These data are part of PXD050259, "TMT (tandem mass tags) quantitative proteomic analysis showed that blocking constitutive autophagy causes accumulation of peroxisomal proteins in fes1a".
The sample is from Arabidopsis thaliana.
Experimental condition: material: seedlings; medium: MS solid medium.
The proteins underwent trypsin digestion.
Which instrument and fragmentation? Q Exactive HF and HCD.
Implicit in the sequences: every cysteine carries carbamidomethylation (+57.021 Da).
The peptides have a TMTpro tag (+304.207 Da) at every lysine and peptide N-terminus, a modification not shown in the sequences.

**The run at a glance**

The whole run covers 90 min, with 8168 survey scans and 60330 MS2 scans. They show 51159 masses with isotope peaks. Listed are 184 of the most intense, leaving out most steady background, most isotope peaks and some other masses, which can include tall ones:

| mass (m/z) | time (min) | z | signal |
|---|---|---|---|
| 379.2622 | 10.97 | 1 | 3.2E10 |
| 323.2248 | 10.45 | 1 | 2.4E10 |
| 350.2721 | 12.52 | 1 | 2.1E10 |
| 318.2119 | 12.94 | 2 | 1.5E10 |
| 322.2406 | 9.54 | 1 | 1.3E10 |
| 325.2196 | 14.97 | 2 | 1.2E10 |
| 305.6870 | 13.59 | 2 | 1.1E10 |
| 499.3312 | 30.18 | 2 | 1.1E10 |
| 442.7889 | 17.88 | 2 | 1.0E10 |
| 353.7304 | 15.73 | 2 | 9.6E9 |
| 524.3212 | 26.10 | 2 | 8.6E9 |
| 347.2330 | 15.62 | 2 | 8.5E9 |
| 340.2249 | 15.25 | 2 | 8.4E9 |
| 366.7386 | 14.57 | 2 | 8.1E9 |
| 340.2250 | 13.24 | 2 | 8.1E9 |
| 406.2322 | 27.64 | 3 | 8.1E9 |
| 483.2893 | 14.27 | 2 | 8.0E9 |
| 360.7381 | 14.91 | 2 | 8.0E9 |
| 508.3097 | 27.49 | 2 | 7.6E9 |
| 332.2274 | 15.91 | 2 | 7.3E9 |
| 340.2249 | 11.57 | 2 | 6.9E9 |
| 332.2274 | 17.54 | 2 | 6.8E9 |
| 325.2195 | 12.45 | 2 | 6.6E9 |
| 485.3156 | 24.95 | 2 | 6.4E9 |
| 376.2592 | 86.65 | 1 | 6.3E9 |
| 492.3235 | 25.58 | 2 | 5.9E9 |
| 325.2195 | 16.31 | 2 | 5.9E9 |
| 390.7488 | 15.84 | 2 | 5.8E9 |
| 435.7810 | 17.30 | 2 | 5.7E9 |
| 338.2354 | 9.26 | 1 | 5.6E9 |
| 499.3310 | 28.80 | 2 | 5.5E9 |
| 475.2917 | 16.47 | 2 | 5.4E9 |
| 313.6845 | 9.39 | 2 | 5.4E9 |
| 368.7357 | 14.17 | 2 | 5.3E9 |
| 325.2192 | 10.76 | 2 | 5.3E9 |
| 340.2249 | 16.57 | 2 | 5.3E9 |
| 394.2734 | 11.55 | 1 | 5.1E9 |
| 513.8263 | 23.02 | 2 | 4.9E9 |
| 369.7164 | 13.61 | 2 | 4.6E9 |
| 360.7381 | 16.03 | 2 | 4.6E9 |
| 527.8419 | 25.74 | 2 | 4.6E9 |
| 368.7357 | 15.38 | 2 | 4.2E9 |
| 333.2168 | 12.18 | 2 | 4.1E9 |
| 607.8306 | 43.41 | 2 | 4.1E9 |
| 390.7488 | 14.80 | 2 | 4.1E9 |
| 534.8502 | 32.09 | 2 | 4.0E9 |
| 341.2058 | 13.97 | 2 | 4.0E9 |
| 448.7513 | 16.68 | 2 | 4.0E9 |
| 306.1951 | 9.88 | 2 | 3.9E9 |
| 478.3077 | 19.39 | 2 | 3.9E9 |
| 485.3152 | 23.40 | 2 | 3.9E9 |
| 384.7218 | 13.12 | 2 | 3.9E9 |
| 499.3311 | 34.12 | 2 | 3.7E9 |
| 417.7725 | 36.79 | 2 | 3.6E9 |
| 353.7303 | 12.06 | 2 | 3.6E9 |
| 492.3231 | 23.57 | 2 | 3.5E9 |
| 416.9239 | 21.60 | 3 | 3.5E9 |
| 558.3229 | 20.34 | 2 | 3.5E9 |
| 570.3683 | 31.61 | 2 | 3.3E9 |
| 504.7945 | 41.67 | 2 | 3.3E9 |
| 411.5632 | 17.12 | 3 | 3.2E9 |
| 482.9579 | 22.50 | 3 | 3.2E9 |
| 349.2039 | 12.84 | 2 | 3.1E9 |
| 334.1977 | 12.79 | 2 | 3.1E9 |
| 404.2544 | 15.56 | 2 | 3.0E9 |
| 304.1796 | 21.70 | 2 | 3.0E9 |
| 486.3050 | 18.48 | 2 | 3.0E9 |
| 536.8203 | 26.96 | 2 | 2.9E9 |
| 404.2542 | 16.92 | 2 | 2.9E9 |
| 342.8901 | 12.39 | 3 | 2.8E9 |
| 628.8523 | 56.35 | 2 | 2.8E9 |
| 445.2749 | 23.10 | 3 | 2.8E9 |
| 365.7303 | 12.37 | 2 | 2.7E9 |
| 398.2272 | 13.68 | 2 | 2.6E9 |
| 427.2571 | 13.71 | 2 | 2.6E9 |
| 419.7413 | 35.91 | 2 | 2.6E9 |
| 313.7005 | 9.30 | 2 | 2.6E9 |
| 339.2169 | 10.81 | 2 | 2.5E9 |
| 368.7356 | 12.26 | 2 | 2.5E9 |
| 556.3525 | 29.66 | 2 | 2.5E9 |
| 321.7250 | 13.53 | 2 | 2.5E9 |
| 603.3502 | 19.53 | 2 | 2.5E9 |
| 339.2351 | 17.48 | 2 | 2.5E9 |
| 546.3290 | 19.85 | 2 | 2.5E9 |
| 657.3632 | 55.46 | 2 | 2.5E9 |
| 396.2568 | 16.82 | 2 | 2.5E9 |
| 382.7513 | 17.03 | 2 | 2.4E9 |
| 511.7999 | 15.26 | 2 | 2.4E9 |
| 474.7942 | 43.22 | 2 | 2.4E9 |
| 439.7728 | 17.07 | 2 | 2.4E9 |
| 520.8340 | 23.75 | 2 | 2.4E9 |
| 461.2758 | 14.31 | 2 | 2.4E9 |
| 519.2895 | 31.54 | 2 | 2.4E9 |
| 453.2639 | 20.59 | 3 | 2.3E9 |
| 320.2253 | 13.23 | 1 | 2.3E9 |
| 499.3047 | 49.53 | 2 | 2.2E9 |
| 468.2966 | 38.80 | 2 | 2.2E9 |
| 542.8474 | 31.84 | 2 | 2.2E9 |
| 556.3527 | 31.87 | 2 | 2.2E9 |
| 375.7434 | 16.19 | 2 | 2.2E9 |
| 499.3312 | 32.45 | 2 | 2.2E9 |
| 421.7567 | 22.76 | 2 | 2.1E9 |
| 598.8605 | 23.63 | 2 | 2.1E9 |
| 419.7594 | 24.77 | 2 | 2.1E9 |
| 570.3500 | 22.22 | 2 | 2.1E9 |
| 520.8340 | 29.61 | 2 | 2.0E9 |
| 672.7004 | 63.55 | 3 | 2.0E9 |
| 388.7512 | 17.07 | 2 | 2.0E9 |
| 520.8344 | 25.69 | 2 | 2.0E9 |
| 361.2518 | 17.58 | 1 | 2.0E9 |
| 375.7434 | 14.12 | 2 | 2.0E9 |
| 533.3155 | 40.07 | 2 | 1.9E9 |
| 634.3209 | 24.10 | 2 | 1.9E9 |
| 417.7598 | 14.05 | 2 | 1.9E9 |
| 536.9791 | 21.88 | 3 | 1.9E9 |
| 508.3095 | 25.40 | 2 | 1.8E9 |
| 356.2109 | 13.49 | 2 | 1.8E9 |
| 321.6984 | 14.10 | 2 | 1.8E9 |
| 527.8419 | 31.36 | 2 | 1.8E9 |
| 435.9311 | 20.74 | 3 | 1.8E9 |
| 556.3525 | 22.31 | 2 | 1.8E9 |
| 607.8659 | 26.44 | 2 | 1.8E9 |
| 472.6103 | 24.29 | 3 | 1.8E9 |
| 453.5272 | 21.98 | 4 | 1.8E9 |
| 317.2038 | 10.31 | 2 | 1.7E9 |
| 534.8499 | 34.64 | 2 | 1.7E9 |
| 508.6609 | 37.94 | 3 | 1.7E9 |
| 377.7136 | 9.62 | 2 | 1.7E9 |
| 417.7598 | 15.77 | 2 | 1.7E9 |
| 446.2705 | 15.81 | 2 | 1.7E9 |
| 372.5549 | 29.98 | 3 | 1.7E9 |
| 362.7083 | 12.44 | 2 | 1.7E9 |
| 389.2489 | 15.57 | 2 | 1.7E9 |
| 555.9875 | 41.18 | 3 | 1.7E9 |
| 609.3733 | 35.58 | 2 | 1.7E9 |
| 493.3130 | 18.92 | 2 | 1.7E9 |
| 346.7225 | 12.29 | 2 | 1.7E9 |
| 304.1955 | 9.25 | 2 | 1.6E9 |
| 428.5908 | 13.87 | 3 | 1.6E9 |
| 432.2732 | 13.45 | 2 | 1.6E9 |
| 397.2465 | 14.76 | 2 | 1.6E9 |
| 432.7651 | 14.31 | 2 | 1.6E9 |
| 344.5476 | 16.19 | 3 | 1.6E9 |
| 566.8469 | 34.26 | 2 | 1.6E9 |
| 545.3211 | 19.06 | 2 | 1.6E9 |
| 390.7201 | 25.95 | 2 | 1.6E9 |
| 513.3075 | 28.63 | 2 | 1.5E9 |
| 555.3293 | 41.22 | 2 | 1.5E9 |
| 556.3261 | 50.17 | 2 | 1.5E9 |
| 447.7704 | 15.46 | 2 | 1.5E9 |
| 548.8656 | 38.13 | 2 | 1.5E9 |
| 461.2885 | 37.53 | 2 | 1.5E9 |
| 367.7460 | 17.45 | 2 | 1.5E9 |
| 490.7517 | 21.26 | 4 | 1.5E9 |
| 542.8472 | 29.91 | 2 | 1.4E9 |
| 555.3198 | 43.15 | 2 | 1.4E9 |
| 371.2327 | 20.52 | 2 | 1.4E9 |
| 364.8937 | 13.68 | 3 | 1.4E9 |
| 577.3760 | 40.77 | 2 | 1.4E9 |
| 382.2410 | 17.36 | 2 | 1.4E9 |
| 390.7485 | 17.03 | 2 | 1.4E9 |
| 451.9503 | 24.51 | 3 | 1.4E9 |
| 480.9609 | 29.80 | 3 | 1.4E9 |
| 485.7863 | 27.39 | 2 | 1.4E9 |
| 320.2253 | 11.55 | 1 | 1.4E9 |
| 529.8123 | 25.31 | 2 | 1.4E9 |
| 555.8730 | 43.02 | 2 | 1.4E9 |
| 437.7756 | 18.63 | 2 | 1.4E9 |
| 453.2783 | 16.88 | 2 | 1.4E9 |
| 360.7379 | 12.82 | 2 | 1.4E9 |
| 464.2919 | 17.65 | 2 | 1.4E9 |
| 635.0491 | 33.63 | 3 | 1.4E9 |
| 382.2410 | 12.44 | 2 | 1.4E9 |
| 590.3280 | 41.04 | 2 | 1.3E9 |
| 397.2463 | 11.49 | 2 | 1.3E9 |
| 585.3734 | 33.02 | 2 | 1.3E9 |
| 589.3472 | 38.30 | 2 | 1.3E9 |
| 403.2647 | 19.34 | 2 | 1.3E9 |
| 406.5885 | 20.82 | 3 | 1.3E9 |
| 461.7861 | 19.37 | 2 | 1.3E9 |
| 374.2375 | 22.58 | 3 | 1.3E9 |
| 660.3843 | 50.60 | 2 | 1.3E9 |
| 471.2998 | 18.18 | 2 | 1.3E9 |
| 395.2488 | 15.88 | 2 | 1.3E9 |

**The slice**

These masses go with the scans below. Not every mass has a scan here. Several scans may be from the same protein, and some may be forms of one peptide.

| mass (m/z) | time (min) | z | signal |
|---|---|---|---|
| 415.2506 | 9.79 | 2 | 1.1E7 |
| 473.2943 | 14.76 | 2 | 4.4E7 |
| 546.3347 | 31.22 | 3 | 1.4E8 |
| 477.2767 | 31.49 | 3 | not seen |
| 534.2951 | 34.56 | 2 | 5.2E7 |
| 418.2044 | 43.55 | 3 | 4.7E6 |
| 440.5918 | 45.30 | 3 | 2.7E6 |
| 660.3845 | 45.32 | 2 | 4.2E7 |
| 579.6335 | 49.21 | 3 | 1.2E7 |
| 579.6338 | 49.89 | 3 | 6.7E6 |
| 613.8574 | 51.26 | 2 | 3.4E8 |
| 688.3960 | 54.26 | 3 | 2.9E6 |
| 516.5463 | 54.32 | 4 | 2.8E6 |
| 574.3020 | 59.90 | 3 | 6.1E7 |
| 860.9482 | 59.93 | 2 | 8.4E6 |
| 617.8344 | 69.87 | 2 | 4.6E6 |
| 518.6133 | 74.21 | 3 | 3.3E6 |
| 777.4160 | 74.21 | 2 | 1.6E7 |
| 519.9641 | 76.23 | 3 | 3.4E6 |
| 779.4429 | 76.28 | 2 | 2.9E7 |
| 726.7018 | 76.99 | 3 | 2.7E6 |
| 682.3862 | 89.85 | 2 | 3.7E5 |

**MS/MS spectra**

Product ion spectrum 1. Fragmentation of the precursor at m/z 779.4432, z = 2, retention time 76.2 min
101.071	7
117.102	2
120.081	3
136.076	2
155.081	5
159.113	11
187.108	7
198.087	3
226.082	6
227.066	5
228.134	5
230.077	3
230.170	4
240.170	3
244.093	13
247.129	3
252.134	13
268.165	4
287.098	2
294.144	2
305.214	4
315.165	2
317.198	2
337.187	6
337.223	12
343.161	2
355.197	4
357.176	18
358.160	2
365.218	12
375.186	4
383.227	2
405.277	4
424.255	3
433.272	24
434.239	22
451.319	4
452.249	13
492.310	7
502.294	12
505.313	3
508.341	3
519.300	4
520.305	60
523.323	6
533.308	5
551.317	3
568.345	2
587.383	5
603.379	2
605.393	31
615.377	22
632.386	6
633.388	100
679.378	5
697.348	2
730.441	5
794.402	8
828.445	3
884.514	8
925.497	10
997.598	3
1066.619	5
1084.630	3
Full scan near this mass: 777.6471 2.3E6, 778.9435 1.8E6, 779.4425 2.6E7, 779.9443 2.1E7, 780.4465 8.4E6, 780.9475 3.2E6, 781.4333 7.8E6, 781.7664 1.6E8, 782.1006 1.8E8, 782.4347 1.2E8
Marked peaks: 633.388 is b3, 520.305 is b2, 605.393 is a3, 433.272 is b1, 615.377 is b3-H2O, 357.176 is y3-H2O, 452.249 is internal-PPGLS, 252.134 is internal-PPG, 244.093 is internal-QD, 365.218 is internal-LPPG, 502.294 is b2-H2O, 159.113 is internal-SV-CO, 925.497 is y9, 884.514 is b6, 101.071 is imm. Q, 492.310 is a2, 187.108 is internal-SV, 228.134 is internal-VQ, 730.441 is b4, 1066.619 is b8-H2O, 155.081 is internal-PG, 268.165 is internal-PGL, 305.214 is cleaved tag, 375.186 is y3, 355.197 is internal-PGLS, 405.277 is a1, 828.445 is y8, 997.598 is b7, 551.317 is internal-PPGLSV, 1084.630 is b8, 247.129 is y2, 343.161 is internal-VQD, 315.165 is internal-SVQ, 358.160 is y3-NH3
Proposed sequence: QSLPPGLSVQDL - 99%

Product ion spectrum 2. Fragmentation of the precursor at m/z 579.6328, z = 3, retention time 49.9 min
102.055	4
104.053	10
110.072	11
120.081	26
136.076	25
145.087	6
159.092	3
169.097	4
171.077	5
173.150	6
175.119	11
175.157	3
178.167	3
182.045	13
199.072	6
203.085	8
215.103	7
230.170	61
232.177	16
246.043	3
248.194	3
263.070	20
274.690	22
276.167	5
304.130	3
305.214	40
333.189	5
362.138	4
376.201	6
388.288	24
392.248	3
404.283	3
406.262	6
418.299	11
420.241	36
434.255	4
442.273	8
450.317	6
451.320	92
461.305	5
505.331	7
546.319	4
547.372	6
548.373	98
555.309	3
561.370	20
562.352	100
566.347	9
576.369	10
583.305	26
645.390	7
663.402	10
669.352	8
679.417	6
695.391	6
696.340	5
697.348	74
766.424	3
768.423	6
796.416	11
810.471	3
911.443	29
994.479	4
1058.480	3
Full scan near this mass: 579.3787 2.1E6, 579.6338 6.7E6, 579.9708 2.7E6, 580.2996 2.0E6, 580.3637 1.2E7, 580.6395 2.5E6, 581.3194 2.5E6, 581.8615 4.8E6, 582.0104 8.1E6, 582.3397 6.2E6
Marked peaks: 548.373 is y2, 451.320 is y1, 697.348 is b3, 305.214 is cleaved tag, 420.241 is b1, 911.443 is b5, 583.305 is b2, 136.076 is imm. Y, 274.690 is y2²⁺, 263.070 is internal-DM[Oxidation], 796.416 is b4, 104.053 is imm. M, 669.352 is a3, 215.103 is internal-VD, 679.417 is y3, 768.423 is a4, 994.479 is b6-CH4SO, 362.138 is internal-VDM[Oxidation], 1058.480 is b6, 392.248 is a1, 555.309 is a2
Proposed sequence: DYNVDM[Oxidation]MPK - 99%

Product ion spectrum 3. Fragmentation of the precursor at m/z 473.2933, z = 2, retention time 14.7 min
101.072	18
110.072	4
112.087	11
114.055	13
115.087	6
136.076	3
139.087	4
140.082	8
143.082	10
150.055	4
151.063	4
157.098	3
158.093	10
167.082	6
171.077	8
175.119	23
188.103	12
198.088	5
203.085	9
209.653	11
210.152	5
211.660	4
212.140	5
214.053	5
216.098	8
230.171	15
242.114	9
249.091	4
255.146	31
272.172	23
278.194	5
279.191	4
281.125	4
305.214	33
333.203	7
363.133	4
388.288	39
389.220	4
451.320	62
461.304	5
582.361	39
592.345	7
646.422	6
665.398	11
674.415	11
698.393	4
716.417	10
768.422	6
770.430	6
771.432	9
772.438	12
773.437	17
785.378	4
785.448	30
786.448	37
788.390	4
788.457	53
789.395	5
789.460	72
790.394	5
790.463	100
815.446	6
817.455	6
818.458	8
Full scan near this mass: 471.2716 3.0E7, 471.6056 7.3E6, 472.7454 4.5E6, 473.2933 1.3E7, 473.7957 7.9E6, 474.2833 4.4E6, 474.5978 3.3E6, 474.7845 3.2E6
Marked peaks: no ion series assigned
Proposed sequence: not identified

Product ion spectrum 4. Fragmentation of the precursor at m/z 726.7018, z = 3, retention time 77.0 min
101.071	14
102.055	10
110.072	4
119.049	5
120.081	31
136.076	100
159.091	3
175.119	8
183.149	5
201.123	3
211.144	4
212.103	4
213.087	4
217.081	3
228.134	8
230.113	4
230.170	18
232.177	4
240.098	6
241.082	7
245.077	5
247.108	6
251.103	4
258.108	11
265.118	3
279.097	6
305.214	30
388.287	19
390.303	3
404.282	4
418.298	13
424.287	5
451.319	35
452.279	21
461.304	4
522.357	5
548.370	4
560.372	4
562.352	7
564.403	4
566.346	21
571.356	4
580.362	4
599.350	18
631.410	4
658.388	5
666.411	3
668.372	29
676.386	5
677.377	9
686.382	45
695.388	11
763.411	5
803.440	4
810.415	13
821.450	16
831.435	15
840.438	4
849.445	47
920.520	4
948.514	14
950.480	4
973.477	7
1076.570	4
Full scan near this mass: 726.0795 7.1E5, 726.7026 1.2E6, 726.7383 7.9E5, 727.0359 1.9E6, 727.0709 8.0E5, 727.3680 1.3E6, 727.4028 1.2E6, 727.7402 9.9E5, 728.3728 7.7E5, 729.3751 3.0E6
Marked peaks: 136.076 is imm. Y, 849.445 is b4, 686.382 is b3, 120.081 is imm. F, 305.214 is cleaved tag, 668.372 is b3-H2O, 566.346 is y2, 452.279 is b1, 599.350 is b2, 821.450 is a4, 831.435 is b4-H2O, 948.514 is b5, 101.071 is imm. Q, 810.415 is y4, 695.388 is y3, 258.108 is internal-QE, 102.055 is imm. E, 677.377 is y3-H2O, 228.134 is internal-VQ, 562.352 is internal-EK, 973.477 is y5, 240.098 is internal-QE-H2O, 279.097 is internal-YD, 424.287 is a1, 658.388 is a3, 245.077 is internal-DE, 251.103 is internal-SY, 230.113 is internal-QE-CO, 840.438 is internal-YDEK, 920.520 is a5, 571.356 is a2, 1076.570 is b6, 217.081 is internal-DE-CO
Proposed sequence: FFSYVQEYDEKD - 99%

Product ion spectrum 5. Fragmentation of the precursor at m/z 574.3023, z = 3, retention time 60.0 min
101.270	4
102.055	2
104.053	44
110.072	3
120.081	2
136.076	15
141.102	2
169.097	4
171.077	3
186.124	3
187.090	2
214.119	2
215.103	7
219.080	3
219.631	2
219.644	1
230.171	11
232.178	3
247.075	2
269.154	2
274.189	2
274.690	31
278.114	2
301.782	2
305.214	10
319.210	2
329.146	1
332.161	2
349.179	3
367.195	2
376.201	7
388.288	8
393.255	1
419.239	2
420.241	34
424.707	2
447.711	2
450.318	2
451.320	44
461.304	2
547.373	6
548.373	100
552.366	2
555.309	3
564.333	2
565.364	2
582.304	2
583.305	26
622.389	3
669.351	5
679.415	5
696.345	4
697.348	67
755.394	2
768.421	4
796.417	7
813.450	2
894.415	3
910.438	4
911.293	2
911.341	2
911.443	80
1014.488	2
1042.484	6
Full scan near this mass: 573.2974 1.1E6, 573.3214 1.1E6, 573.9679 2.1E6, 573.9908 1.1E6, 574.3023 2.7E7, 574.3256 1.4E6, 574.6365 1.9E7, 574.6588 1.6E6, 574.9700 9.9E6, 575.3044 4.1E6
Against scan 2, this peptide measures about 15.99 Da lighter. The peaks in common include scan 2's b2, b3, b4, b5, y1, y2, y2²⁺ and y3. Shifted by that mass: scan 2's b6 to 1042.484.
Marked peaks: 548.373 is y2, 911.443 is b5, 697.348 is b3, 451.320 is y1, 104.053 is imm. M, 420.241 is b1, 274.690 is y2²⁺, 583.305 is b2, 136.076 is imm. Y, 305.214 is cleaved tag, 796.417 is b4, 215.103 is internal-VD, 1042.484 is b6, 669.351 is a3, 679.415 is y3, 768.421 is a4, 219.080 is internal-DM-CO, 555.309 is a2, 894.415 is b5-NH3, 186.124 is internal-NV-CO, 1014.488 is a6, 247.075 is internal-DM, 278.114 is internal-YN, 214.119 is internal-NV, 329.146 is internal-NVD
Proposed sequence: DYNVDMMPK - 99%

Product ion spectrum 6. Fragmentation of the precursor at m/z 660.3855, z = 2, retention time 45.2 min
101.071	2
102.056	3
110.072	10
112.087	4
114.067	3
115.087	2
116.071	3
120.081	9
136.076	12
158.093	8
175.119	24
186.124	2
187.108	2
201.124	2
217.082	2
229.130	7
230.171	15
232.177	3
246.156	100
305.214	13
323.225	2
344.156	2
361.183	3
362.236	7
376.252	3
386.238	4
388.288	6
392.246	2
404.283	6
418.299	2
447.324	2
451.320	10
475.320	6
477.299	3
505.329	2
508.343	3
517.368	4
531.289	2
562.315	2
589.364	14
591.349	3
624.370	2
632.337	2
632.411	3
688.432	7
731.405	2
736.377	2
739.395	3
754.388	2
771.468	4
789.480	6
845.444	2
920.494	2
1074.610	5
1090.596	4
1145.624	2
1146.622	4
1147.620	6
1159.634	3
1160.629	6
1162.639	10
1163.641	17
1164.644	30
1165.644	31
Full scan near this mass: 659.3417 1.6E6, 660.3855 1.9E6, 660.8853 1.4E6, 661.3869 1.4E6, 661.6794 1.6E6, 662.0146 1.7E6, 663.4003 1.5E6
Marked peaks: 246.156 is y2, 175.119 is y1, 589.364 is b3, 305.214 is cleaved tag, 158.093 is y1-NH3, 229.130 is y2-NH3, 362.236 is b1, 688.432 is b4, 789.480 is b5, 475.320 is b2, 1074.610 is b8, 112.087 is imm. R-NH3, 771.468 is b5-H2O, 361.183 is y3, 447.324 is a2, 344.156 is y3-NH3, 845.444 is y8, 632.337 is y6, 731.405 is y7, 201.124 is internal-VT, 531.289 is y5
Proposed sequence: GLNVTVADAR - 99%

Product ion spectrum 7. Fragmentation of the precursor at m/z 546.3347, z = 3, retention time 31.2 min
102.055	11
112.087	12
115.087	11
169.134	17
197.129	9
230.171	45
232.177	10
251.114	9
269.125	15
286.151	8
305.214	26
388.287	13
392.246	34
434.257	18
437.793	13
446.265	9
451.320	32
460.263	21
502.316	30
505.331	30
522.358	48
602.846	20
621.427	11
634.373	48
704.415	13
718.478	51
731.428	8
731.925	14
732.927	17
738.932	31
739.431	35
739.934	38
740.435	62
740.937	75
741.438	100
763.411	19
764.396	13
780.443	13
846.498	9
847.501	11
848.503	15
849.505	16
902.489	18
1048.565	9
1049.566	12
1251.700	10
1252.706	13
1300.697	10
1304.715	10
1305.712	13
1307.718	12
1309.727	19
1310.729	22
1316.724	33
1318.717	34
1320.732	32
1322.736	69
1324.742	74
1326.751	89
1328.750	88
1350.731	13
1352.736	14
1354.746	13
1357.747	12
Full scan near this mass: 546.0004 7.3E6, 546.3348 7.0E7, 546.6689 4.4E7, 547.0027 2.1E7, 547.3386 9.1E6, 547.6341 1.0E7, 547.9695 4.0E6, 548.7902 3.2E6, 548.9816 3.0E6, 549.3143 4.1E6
Marked peaks: 718.478 is y4, 522.358 is y2, 634.373 is b3, 392.246 is b1, 451.320 is y1, 502.316 is y6²⁺, 505.331 is b2, 305.214 is cleaved tag, 460.263 is b5²⁺, 763.411 is b4, 902.489 is b5-NH3, 437.793 is y5²⁺, 112.087 is imm. R-NH3, 621.427 is y3, 102.055 is imm. E
Proposed sequence: SIEERPVAK - 99%

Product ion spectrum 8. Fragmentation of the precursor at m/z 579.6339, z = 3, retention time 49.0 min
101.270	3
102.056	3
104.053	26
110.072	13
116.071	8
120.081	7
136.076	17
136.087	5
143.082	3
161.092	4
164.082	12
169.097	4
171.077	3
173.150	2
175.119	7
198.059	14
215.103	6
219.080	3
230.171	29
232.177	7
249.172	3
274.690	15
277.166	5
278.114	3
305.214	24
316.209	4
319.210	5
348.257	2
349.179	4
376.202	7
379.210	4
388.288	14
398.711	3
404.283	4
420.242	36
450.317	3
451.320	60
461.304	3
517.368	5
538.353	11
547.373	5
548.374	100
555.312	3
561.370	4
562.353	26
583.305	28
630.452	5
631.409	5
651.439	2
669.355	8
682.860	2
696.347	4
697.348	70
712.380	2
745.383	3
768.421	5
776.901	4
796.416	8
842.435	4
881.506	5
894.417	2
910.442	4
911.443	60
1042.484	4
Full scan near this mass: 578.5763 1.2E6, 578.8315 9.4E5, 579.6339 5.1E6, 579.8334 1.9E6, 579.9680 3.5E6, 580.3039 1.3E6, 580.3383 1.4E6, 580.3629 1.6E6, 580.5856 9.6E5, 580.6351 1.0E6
Same precursor as scan 2. A modification may sit on another residue here, which would move the fragments between the two sites. The peaks in common include scan 2's b1, b2, b3, b4, b5, y1, y2 and y2²⁺.
Marked peaks: 548.374 is y2, 697.348 is b3, 911.443 is b5, 451.320 is y1, 420.242 is b1, 583.305 is b2, 104.053 is imm. M, 305.214 is cleaved tag, 136.076 is imm. Y, 274.690 is y2²⁺, 796.416 is b4, 669.355 is a3, 215.103 is internal-VD, 768.421 is a4, 631.409 is y3-CH4SO, 1042.484 is b6, 555.312 is a2, 278.114 is internal-YN, 894.417 is b5-NH3
Proposed sequence: DYNVDMM[Oxidation]PK - 95%

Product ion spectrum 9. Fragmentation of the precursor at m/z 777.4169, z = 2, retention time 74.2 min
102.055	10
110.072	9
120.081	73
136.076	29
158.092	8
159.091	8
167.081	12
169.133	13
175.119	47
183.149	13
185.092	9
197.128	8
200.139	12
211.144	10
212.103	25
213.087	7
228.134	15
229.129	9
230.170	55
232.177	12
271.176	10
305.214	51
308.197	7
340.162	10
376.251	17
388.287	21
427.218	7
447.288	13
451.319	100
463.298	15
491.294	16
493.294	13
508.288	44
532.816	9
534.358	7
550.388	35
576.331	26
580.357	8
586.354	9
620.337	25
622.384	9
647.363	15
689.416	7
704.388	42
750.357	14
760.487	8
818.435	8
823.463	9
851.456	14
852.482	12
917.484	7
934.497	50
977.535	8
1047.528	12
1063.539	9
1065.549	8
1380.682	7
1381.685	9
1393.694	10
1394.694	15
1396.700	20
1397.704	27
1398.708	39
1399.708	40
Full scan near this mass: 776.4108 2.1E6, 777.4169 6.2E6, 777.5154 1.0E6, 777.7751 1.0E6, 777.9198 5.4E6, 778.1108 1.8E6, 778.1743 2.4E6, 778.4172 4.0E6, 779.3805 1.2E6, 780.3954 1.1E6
Marked peaks: 305.214 is cleaved tag, 934.497 is y8, 175.119 is y1, 508.288 is y4, 136.076 is imm. Y, 620.337 is b2, 491.294 is b1, 463.298 is a1, 102.055 is imm. E, 271.176 is y2-NH3, 1063.539 is y9, 159.091 is imm. W, 818.435 is b4, 158.092 is y1-NH3, 427.218 is internal-EPTV
Proposed sequence: WEPTVEGYLR - 99%

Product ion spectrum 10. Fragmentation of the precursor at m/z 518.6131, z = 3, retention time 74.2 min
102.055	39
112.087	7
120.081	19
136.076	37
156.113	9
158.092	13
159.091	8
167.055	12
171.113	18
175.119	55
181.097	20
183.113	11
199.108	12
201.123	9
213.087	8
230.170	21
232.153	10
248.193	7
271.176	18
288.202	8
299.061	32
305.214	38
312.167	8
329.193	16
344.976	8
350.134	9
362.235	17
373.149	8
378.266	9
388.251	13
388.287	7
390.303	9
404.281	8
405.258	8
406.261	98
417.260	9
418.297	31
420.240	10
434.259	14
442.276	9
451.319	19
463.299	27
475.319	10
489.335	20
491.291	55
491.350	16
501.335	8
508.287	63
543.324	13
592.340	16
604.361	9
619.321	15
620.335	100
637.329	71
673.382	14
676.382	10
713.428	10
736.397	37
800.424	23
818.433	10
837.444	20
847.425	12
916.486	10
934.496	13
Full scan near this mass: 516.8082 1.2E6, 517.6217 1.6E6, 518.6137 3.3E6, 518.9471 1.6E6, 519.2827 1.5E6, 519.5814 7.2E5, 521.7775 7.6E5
The same neutral mass as scan 9, in a different charge state and at about the same time. The peaks in common include scan 9's b1, b2, b4, y1, y4 and y8.
Marked peaks: 620.335 is b2, 637.329 is y5, 508.287 is y4, 175.119 is y1, 491.291 is b1, 102.055 is imm. E, 305.214 is cleaved tag, 736.397 is y6, 136.076 is imm. Y, 463.299 is a1, 800.424 is b4-H2O, 181.097 is internal-PT-H2O, 837.444 is y7, 171.113 is internal-PT-CO, 271.176 is y2-NH3, 592.340 is a2, 619.321 is y5-H2O, 158.092 is y1-NH3, 934.496 is y8, 199.108 is internal-PT, 183.113 is internal-TV-H2O, 916.486 is y8-H2O, 818.433 is b4, 350.134 is internal-EGY, 201.123 is internal-TV, 288.202 is y2, 159.091 is imm. W, 112.087 is imm. R-NH3
Proposed sequence: WEPTVEGYLR - 99%

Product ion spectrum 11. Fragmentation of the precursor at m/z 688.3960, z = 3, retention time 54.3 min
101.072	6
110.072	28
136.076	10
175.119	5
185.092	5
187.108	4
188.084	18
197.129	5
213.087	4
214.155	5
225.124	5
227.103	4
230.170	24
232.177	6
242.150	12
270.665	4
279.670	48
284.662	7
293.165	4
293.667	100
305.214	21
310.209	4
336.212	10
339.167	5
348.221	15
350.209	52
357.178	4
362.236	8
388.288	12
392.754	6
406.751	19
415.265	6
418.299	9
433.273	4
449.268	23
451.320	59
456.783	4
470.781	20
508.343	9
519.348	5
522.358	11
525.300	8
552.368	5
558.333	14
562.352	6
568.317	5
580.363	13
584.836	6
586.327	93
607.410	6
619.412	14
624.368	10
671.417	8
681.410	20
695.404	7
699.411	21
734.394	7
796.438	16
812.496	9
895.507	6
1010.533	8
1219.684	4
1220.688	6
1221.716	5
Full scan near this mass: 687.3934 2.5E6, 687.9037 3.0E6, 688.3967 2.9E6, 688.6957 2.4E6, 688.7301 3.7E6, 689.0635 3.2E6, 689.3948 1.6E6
Marked peaks: 293.667 is b3²⁺, 586.327 is b3, 451.320 is y1, 350.209 is b4²⁺, 110.072 is imm. H, 449.268 is b2, 699.411 is b4, 305.214 is cleaved tag, 470.781 is b6²⁺, 681.410 is y3, 406.751 is b5²⁺, 796.438 is y4, 558.333 is a3, 580.363 is y2, 242.150 is internal-IQ, 812.496 is b5, 362.236 is b1, 1010.533 is y6, 671.417 is a4, 284.662 is b3-H2O²⁺, 584.836 is b8²⁺, 101.072 is imm. Q, 895.507 is y5, 562.352 is y2-H2O, 568.317 is b3-H2O, 214.155 is internal-IQ-CO, 357.178 is internal-QID
Proposed sequence: GSHIIQIDVDTEK - 99%

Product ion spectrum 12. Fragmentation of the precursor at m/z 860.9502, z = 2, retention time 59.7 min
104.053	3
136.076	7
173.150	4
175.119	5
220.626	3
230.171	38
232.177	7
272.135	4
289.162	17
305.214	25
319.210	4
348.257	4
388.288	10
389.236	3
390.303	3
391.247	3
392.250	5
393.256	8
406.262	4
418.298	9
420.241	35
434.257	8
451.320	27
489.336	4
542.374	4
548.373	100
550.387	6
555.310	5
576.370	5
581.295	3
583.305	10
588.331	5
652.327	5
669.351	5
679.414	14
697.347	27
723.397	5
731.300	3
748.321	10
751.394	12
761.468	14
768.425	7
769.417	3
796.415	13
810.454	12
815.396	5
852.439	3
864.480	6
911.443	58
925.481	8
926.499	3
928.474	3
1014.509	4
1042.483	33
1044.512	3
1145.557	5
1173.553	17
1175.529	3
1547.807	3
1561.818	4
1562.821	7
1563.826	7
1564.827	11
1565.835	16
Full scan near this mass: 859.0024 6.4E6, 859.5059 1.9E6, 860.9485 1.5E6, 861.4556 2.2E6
The same neutral mass as scan 5, in a different charge state and at about the same time. The peaks in common include that scan's b2, b3, b4, b5, b6, y1, y2 and y3.
Marked peaks: 548.373 is y2, 911.443 is b5, 420.241 is b1, 1042.483 is b6, 451.320 is y1, 697.347 is b3, 305.214 is cleaved tag, 679.414 is y3, 796.415 is b4, 810.454 is y4, 583.305 is b2, 925.481 is y5, 136.076 is imm. Y, 768.425 is a4, 392.250 is a1, 669.351 is a3, 555.310 is a2, 852.439 is precursor-NH3²⁺, 104.053 is imm. M
Proposed sequence: DYNVDMMPK - 99%

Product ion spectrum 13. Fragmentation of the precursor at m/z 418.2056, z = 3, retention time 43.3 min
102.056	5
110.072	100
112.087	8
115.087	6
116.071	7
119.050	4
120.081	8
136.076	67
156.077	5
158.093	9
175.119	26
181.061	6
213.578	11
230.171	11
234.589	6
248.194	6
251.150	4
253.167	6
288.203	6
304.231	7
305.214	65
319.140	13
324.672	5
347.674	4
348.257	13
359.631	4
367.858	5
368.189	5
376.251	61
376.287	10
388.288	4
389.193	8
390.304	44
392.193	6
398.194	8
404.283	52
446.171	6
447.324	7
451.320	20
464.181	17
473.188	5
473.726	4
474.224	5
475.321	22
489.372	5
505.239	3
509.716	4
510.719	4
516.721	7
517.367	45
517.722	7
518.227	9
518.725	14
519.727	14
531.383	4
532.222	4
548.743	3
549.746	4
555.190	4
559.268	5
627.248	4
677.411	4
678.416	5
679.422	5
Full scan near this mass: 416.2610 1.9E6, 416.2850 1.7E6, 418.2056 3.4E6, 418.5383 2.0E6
Marked peaks: no ion series assigned
Proposed sequence: no reliable match

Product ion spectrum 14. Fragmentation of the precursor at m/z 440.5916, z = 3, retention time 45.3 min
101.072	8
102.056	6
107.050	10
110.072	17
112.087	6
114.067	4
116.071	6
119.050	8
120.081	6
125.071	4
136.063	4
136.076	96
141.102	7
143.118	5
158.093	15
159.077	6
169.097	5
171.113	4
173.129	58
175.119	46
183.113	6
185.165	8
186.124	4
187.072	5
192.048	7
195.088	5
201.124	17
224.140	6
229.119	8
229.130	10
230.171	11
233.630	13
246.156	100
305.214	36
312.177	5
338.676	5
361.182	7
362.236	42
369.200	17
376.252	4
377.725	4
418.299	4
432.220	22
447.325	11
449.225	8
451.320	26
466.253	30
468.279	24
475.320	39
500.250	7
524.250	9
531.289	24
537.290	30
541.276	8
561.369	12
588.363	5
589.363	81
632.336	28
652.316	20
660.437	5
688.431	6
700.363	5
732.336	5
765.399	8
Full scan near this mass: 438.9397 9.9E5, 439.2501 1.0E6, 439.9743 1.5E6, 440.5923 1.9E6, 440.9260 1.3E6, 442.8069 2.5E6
Same neutral mass as scan 6, at another charge and at about the same time. Recurring here: scan 6's b2, b3, b4, y1, y2, y3, y5 and y6.
Marked peaks: 246.156 is y2, 589.363 is b3, 173.129 is internal-VT-CO, 175.119 is y1, 362.236 is b1, 475.320 is b2, 305.214 is cleaved tag, 632.336 is y6, 531.289 is y5, 432.220 is y4, 201.124 is internal-VT, 158.093 is y1-NH3, 561.369 is a3, 447.325 is a2, 229.130 is y2-NH3, 361.182 is y3, 688.431 is b4, 112.087 is imm. R-NH3, 159.077 is internal-AD-CO, 183.113 is internal-VT-H2O, 143.118 is internal-VA-CO, 660.437 is a4, 187.072 is internal-AD, 171.113 is internal-VA
Proposed sequence: GLNVTVADAR - 99%

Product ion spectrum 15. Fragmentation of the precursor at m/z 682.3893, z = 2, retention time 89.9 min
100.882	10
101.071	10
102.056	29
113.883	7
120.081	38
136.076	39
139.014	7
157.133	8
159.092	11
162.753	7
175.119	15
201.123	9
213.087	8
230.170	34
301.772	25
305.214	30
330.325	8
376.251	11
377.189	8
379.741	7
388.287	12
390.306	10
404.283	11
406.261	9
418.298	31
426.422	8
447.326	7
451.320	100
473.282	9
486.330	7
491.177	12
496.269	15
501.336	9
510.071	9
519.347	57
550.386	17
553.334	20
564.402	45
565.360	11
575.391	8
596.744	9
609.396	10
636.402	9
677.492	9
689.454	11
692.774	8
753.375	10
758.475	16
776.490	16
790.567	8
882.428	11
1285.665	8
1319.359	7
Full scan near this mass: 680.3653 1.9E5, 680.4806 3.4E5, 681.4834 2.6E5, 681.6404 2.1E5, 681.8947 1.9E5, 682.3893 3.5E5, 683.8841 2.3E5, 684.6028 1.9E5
Marked peaks: no ion series assigned
Proposed sequence: no peptide assigned

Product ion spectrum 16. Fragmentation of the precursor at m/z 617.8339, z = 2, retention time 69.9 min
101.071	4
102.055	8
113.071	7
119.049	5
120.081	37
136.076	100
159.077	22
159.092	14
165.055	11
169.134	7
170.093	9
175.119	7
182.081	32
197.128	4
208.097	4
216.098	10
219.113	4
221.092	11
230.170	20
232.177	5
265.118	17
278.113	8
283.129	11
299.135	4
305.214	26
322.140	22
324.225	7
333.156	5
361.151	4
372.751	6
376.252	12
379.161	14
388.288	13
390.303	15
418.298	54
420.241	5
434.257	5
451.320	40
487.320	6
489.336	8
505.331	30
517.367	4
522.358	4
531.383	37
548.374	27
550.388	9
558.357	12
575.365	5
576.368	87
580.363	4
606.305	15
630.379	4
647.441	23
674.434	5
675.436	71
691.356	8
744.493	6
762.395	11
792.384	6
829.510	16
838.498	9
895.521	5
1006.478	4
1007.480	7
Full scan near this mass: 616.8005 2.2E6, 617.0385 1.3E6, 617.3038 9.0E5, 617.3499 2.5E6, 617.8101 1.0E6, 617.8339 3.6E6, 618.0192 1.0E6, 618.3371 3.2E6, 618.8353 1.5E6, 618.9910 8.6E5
Marked peaks: 136.076 is imm. Y, 576.368 is b3, 675.436 is b4, 418.298 is b1, 182.081 is y1, 505.331 is b2, 548.374 is a3, 305.214 is cleaved tag, 647.441 is a4, 322.140 is y3-H2O, 159.077 is internal-SA, 265.118 is y2-H2O, 390.303 is a1, 379.161 is y4-H2O, 558.357 is b3-H2O, 283.129 is y2, 221.092 is internal-YG, 216.098 is internal-GGT, 838.498 is b5, 278.113 is internal-YGG, 487.320 is b2-H2O, 895.521 is b6
Proposed sequence: LSAVYGGTY - 99%

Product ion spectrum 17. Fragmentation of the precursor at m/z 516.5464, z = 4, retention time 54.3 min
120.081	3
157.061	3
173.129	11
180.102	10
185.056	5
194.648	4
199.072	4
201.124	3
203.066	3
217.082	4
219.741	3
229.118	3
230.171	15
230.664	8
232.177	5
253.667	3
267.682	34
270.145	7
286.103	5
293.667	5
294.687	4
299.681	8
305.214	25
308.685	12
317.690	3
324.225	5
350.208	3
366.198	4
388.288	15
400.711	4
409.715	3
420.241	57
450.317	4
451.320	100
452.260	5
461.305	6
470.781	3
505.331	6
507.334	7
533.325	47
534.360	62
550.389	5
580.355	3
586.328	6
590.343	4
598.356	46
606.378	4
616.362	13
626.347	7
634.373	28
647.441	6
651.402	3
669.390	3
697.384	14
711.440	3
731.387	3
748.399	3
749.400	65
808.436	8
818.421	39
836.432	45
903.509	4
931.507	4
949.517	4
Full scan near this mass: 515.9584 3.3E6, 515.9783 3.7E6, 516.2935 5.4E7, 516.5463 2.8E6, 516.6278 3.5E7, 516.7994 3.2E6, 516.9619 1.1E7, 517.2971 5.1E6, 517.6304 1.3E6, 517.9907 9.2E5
Same neutral mass as scan 11, in a different charge state and at about the same time. Shared peaks include scan 11's b3, b3²⁺, b4²⁺, b6²⁺, y1 and y2.
Marked peaks: 451.320 is y1, 634.373 is b9²⁺, 305.214 is cleaved tag, 626.347 is y8²⁺, 586.328 is b3, 293.667 is b3²⁺, 580.355 is y2, 470.781 is b6²⁺, 350.208 is b4²⁺
Proposed sequence: GSHIIQIDVDTEK - 99%
Probable second peptide in the scan: DLTDSLM[Oxidation]K (3+), giving 533.325 is b2, 598.356 is y2, 711.440 is y3, 749.400 is b4, 836.432 is b5, 949.517 is b6

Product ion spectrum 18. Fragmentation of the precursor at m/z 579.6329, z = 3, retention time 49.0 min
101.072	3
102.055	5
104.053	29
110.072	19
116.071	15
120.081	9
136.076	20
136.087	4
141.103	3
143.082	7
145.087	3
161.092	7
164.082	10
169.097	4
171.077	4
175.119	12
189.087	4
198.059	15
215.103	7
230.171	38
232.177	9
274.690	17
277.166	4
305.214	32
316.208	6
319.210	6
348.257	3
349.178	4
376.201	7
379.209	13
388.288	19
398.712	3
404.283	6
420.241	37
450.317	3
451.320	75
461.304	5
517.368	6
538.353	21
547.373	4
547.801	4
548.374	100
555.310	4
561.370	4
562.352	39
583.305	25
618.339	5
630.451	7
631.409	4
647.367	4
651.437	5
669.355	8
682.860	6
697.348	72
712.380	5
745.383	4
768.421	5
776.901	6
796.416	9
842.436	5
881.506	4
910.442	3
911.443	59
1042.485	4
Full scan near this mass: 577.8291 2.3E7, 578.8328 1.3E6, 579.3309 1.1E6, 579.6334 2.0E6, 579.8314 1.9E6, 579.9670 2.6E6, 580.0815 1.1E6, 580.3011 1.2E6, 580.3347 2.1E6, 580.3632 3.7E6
Same precursor as scan 2. A modification may sit on another residue here, which would move the fragments between the two sites. Shared peaks include scan 2's b1, b2, b3, b4, b5, y1, y2 and y2²⁺.
Marked peaks: 548.374 is y2, 451.320 is y1, 697.348 is b3, 911.443 is b5, 420.241 is b1, 305.214 is cleaved tag, 104.053 is imm. M, 583.305 is b2, 136.076 is imm. Y, 274.690 is y2²⁺, 796.416 is b4, 669.355 is a3, 215.103 is internal-VD, 768.421 is a4, 1042.485 is b6, 555.310 is a2, 631.409 is y3-CH4SO
Proposed sequence: DYNVDMM[Oxidation]PK - 95%

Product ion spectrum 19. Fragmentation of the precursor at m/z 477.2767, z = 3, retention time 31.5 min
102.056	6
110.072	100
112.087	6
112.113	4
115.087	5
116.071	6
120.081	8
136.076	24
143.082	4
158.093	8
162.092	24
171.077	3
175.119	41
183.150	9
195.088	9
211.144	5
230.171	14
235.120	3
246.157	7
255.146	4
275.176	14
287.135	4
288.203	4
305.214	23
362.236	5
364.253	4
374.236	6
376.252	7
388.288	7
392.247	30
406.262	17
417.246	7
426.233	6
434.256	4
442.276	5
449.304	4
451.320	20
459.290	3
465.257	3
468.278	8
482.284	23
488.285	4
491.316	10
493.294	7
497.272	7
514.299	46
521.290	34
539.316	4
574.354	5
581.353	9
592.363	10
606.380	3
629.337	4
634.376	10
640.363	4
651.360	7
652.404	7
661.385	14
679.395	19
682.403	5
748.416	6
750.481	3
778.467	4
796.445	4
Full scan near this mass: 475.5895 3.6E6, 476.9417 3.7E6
Marked peaks: 110.072 is imm. H, 175.119 is y1, 521.290 is b2, 392.247 is b1, 482.284 is y4, 305.214 is cleaved tag, 634.376 is b3, 195.088 is internal-GH, 581.353 is y5, 158.093 is y1-NH3, 493.294 is a2, 102.056 is imm. E, 112.087 is imm. R-NH3, 748.416 is b4, 682.403 is y6, 796.445 is y7, 288.203 is y2, 364.253 is a1, 465.257 is y4-NH3, 606.380 is a3
Proposed sequence: SEINTVGHIR - 98%
Probable second peptide in the scan: SVTSVHPLER (3+), giving 417.246 is y3, 491.316 is b2, 514.299 is y4, 592.363 is b3, 651.360 is y5, 679.395 is b4, 778.467 is b5

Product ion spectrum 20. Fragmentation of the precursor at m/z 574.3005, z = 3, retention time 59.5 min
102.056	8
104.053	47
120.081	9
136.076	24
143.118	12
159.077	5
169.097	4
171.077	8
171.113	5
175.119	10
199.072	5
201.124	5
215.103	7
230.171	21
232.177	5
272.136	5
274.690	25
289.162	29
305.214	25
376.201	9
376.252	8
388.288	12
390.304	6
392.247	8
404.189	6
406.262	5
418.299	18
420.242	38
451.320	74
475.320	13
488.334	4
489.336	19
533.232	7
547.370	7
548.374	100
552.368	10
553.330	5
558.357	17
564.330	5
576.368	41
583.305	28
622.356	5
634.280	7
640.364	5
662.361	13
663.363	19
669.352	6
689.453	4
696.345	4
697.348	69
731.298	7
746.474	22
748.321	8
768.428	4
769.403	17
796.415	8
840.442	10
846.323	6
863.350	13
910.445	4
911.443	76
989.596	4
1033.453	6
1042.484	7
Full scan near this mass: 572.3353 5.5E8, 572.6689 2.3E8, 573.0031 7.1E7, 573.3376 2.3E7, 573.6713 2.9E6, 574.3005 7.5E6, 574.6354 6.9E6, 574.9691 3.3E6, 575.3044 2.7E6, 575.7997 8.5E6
Same precursor as scan 5. The peaks in common include scan 5's b2, b3, b4, b5, b6, y1, y2 and y2²⁺.
Marked peaks: 548.374 is y2, 911.443 is b5, 451.320 is y1, 697.348 is b3, 104.053 is imm. M, 420.242 is b1, 583.305 is b2, 305.214 is cleaved tag, 274.690 is y2²⁺, 136.076 is imm. Y, 796.415 is b4, 392.247 is a1, 1042.484 is b6, 215.103 is internal-VD, 669.352 is a3
Proposed sequence: DYNVDMMPK - 99%
Probable second peptide in the scan: LASIGLDNTEDNR (3+), giving 175.119 is y1, 289.162 is y2, 404.189 is y3, 489.336 is b2, 533.232 is y4, 576.368 is b3, 634.280 is y5, 689.453 is b4, 746.474 is b5, 748.321 is y6, 863.350 is y7, 1033.453 is y9

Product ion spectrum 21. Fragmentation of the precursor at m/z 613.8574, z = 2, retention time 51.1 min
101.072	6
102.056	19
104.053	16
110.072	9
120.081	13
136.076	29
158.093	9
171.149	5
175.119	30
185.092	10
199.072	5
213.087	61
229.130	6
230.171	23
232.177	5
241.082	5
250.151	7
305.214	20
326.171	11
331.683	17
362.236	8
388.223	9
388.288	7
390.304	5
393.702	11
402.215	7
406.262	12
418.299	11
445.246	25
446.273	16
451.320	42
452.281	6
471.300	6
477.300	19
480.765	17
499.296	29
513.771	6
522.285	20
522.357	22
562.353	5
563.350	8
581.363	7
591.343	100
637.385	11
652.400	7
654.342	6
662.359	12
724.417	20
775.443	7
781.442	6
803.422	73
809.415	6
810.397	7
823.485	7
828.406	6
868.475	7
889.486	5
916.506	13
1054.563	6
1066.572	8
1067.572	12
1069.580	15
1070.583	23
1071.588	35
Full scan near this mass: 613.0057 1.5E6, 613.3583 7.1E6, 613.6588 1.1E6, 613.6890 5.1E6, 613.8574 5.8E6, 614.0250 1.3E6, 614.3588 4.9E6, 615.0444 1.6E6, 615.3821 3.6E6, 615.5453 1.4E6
Marked peaks: 175.119 is y1, 136.076 is imm. Y, 305.214 is cleaved tag, 102.056 is imm. E, 446.273 is y4, 418.299 is b1, 158.093 is y1-NH3, 563.350 is b2-H2O, 581.363 is b2, 652.400 is b3, 868.475 is b5, 781.442 is b4, 229.130 is y2-NH3, 809.415 is y7, 390.304 is a1
Proposed sequence: LYAESLAR - 90%

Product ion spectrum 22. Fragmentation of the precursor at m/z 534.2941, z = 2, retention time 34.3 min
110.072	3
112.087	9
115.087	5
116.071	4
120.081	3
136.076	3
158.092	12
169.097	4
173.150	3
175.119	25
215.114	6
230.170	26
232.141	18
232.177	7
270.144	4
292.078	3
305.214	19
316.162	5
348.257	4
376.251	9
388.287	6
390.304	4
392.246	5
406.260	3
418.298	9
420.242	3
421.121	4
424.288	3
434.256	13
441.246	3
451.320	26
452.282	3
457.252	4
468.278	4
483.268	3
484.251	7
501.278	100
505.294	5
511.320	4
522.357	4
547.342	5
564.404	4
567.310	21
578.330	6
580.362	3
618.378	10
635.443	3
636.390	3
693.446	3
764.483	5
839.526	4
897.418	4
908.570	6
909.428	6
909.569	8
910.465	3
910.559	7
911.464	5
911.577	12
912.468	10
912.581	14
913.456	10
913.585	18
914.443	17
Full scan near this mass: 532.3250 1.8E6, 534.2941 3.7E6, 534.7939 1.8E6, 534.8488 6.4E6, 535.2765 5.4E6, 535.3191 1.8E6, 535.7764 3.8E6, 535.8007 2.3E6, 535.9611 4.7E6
Marked peaks: 501.278 is y5, 175.119 is y1, 567.310 is b2, 305.214 is cleaved tag, 232.141 is y2, 158.092 is y1-NH3, 112.087 is imm. R-NH3, 484.251 is y5-NH3, 215.114 is y2-NH3, 316.162 is y3-NH3, 270.144 is internal-PAT, 452.282 is b1, 120.081 is imm. F, 483.268 is y5-H2O, 424.288 is a1
Proposed sequence: FDPATGR - 85%

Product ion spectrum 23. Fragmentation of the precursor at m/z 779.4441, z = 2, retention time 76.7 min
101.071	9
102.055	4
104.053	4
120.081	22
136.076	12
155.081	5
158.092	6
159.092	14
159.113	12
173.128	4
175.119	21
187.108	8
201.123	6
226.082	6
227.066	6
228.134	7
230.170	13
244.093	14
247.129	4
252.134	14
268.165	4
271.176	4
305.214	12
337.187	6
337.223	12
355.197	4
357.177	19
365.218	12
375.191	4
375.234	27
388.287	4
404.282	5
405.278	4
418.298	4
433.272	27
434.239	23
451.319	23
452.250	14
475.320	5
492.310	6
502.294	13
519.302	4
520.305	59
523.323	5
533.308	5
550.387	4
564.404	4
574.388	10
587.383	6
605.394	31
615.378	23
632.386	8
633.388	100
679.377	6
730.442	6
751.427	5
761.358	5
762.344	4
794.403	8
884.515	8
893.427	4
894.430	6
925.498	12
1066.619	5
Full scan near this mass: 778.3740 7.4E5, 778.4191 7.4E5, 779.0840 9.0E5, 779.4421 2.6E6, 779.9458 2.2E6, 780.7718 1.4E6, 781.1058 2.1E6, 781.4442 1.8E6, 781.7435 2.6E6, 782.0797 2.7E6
The same precursor as scan 1. Recurring here: scan 1's b1, b2, b3, b4, b6, y2, y3 and y9.
Marked peaks: 633.388 is b3, 520.305 is b2, 605.394 is a3, 433.272 is b1, 615.378 is b3-H2O, 357.177 is y3-H2O, 244.093 is internal-QD, 252.134 is internal-PPG, 452.250 is internal-PPGLS, 502.294 is b2-H2O, 365.218 is internal-LPPG, 159.113 is internal-SV-CO, 305.214 is cleaved tag, 925.498 is y9, 101.071 is imm. Q, 884.515 is b6, 187.108 is internal-SV, 228.134 is internal-VQ, 492.310 is a2, 730.442 is b4, 201.123 is internal-SL, 155.081 is internal-PG, 1066.619 is b8-H2O, 405.278 is a1, 355.197 is internal-PGLS, 268.165 is internal-PGL, 375.191 is y3, 173.128 is internal-SL-CO, 247.129 is y2
Proposed sequence: QSLPPGLSVQDL - 99%

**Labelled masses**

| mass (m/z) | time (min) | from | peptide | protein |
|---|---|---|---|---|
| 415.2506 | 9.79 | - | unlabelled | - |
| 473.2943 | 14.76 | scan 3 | unlabelled | - |
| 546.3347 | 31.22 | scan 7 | SIEERPVAK | HO1 |
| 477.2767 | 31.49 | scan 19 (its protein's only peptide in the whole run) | SEINTVGHIR | SOBIR1 (rests on one peptide) |
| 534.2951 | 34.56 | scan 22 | FDPATGR | DXS |
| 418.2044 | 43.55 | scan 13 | unlabelled | - |
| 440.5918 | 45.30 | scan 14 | GLNVTVADAR | DXS |
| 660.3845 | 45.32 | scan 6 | GLNVTVADAR | DXS |
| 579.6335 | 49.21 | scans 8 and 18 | DYNVDMM[Oxidation]PK | GDI1 (or a close relative) |
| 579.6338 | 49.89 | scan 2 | DYNVDM[Oxidation]MPK | GDI1 (or a close relative) |
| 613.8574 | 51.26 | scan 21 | LYAESLAR | GDI1 (or a close relative) |
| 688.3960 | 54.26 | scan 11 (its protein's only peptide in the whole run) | GSHIIQIDVDTEK | SBP1 (rests on one peptide) |
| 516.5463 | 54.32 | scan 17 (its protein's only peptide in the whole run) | GSHIIQIDVDTEK | SBP1 (rests on one peptide) |
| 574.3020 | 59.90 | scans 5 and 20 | DYNVDMMPK | GDI1 (or a close relative) |
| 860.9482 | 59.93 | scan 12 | DYNVDMMPK | GDI1 (or a close relative) |
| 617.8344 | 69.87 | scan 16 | LSAVYGGTY | GDI1 (or a close relative) |
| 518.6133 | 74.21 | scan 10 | WEPTVEGYLR | HO1 |
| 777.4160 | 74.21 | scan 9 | WEPTVEGYLR | HO1 |
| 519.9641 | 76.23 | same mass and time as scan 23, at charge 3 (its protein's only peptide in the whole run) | QSLPPGLSVQDL | RPL38A (rests on one peptide) |
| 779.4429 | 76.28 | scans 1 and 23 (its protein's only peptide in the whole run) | QSLPPGLSVQDL | RPL38A (rests on one peptide) |
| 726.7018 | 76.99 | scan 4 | FFSYVQEYDEKD | GDI1 |
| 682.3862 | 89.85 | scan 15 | unlabelled | - |

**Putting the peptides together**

- Scans 2, 4, 5, 8, 12, 16, 18, 20 and 21: 4 peptides of Guanosine nucleotide diphosphate dissociation inhibitor 1 (GDI1, Q96254). These scans cover residues 70-78, 142-153, 210-217 and 241-249 of its 445 residues. 3 of the peptides could also come from a close relative.
- Scans 6, 14 and 22: 2 peptides of 1-deoxy-D-xylulose-5-phosphate synthase, chloroplastic (DXS, Q38854). These scans cover residues 384-390 and 612-621 of its 717 residues.
- Scans 7, 9 and 10: 2 peptides of Heme oxygenase 1, chloroplastic (HO1, O48782). These scans cover residues 100-118 of its 282 residues.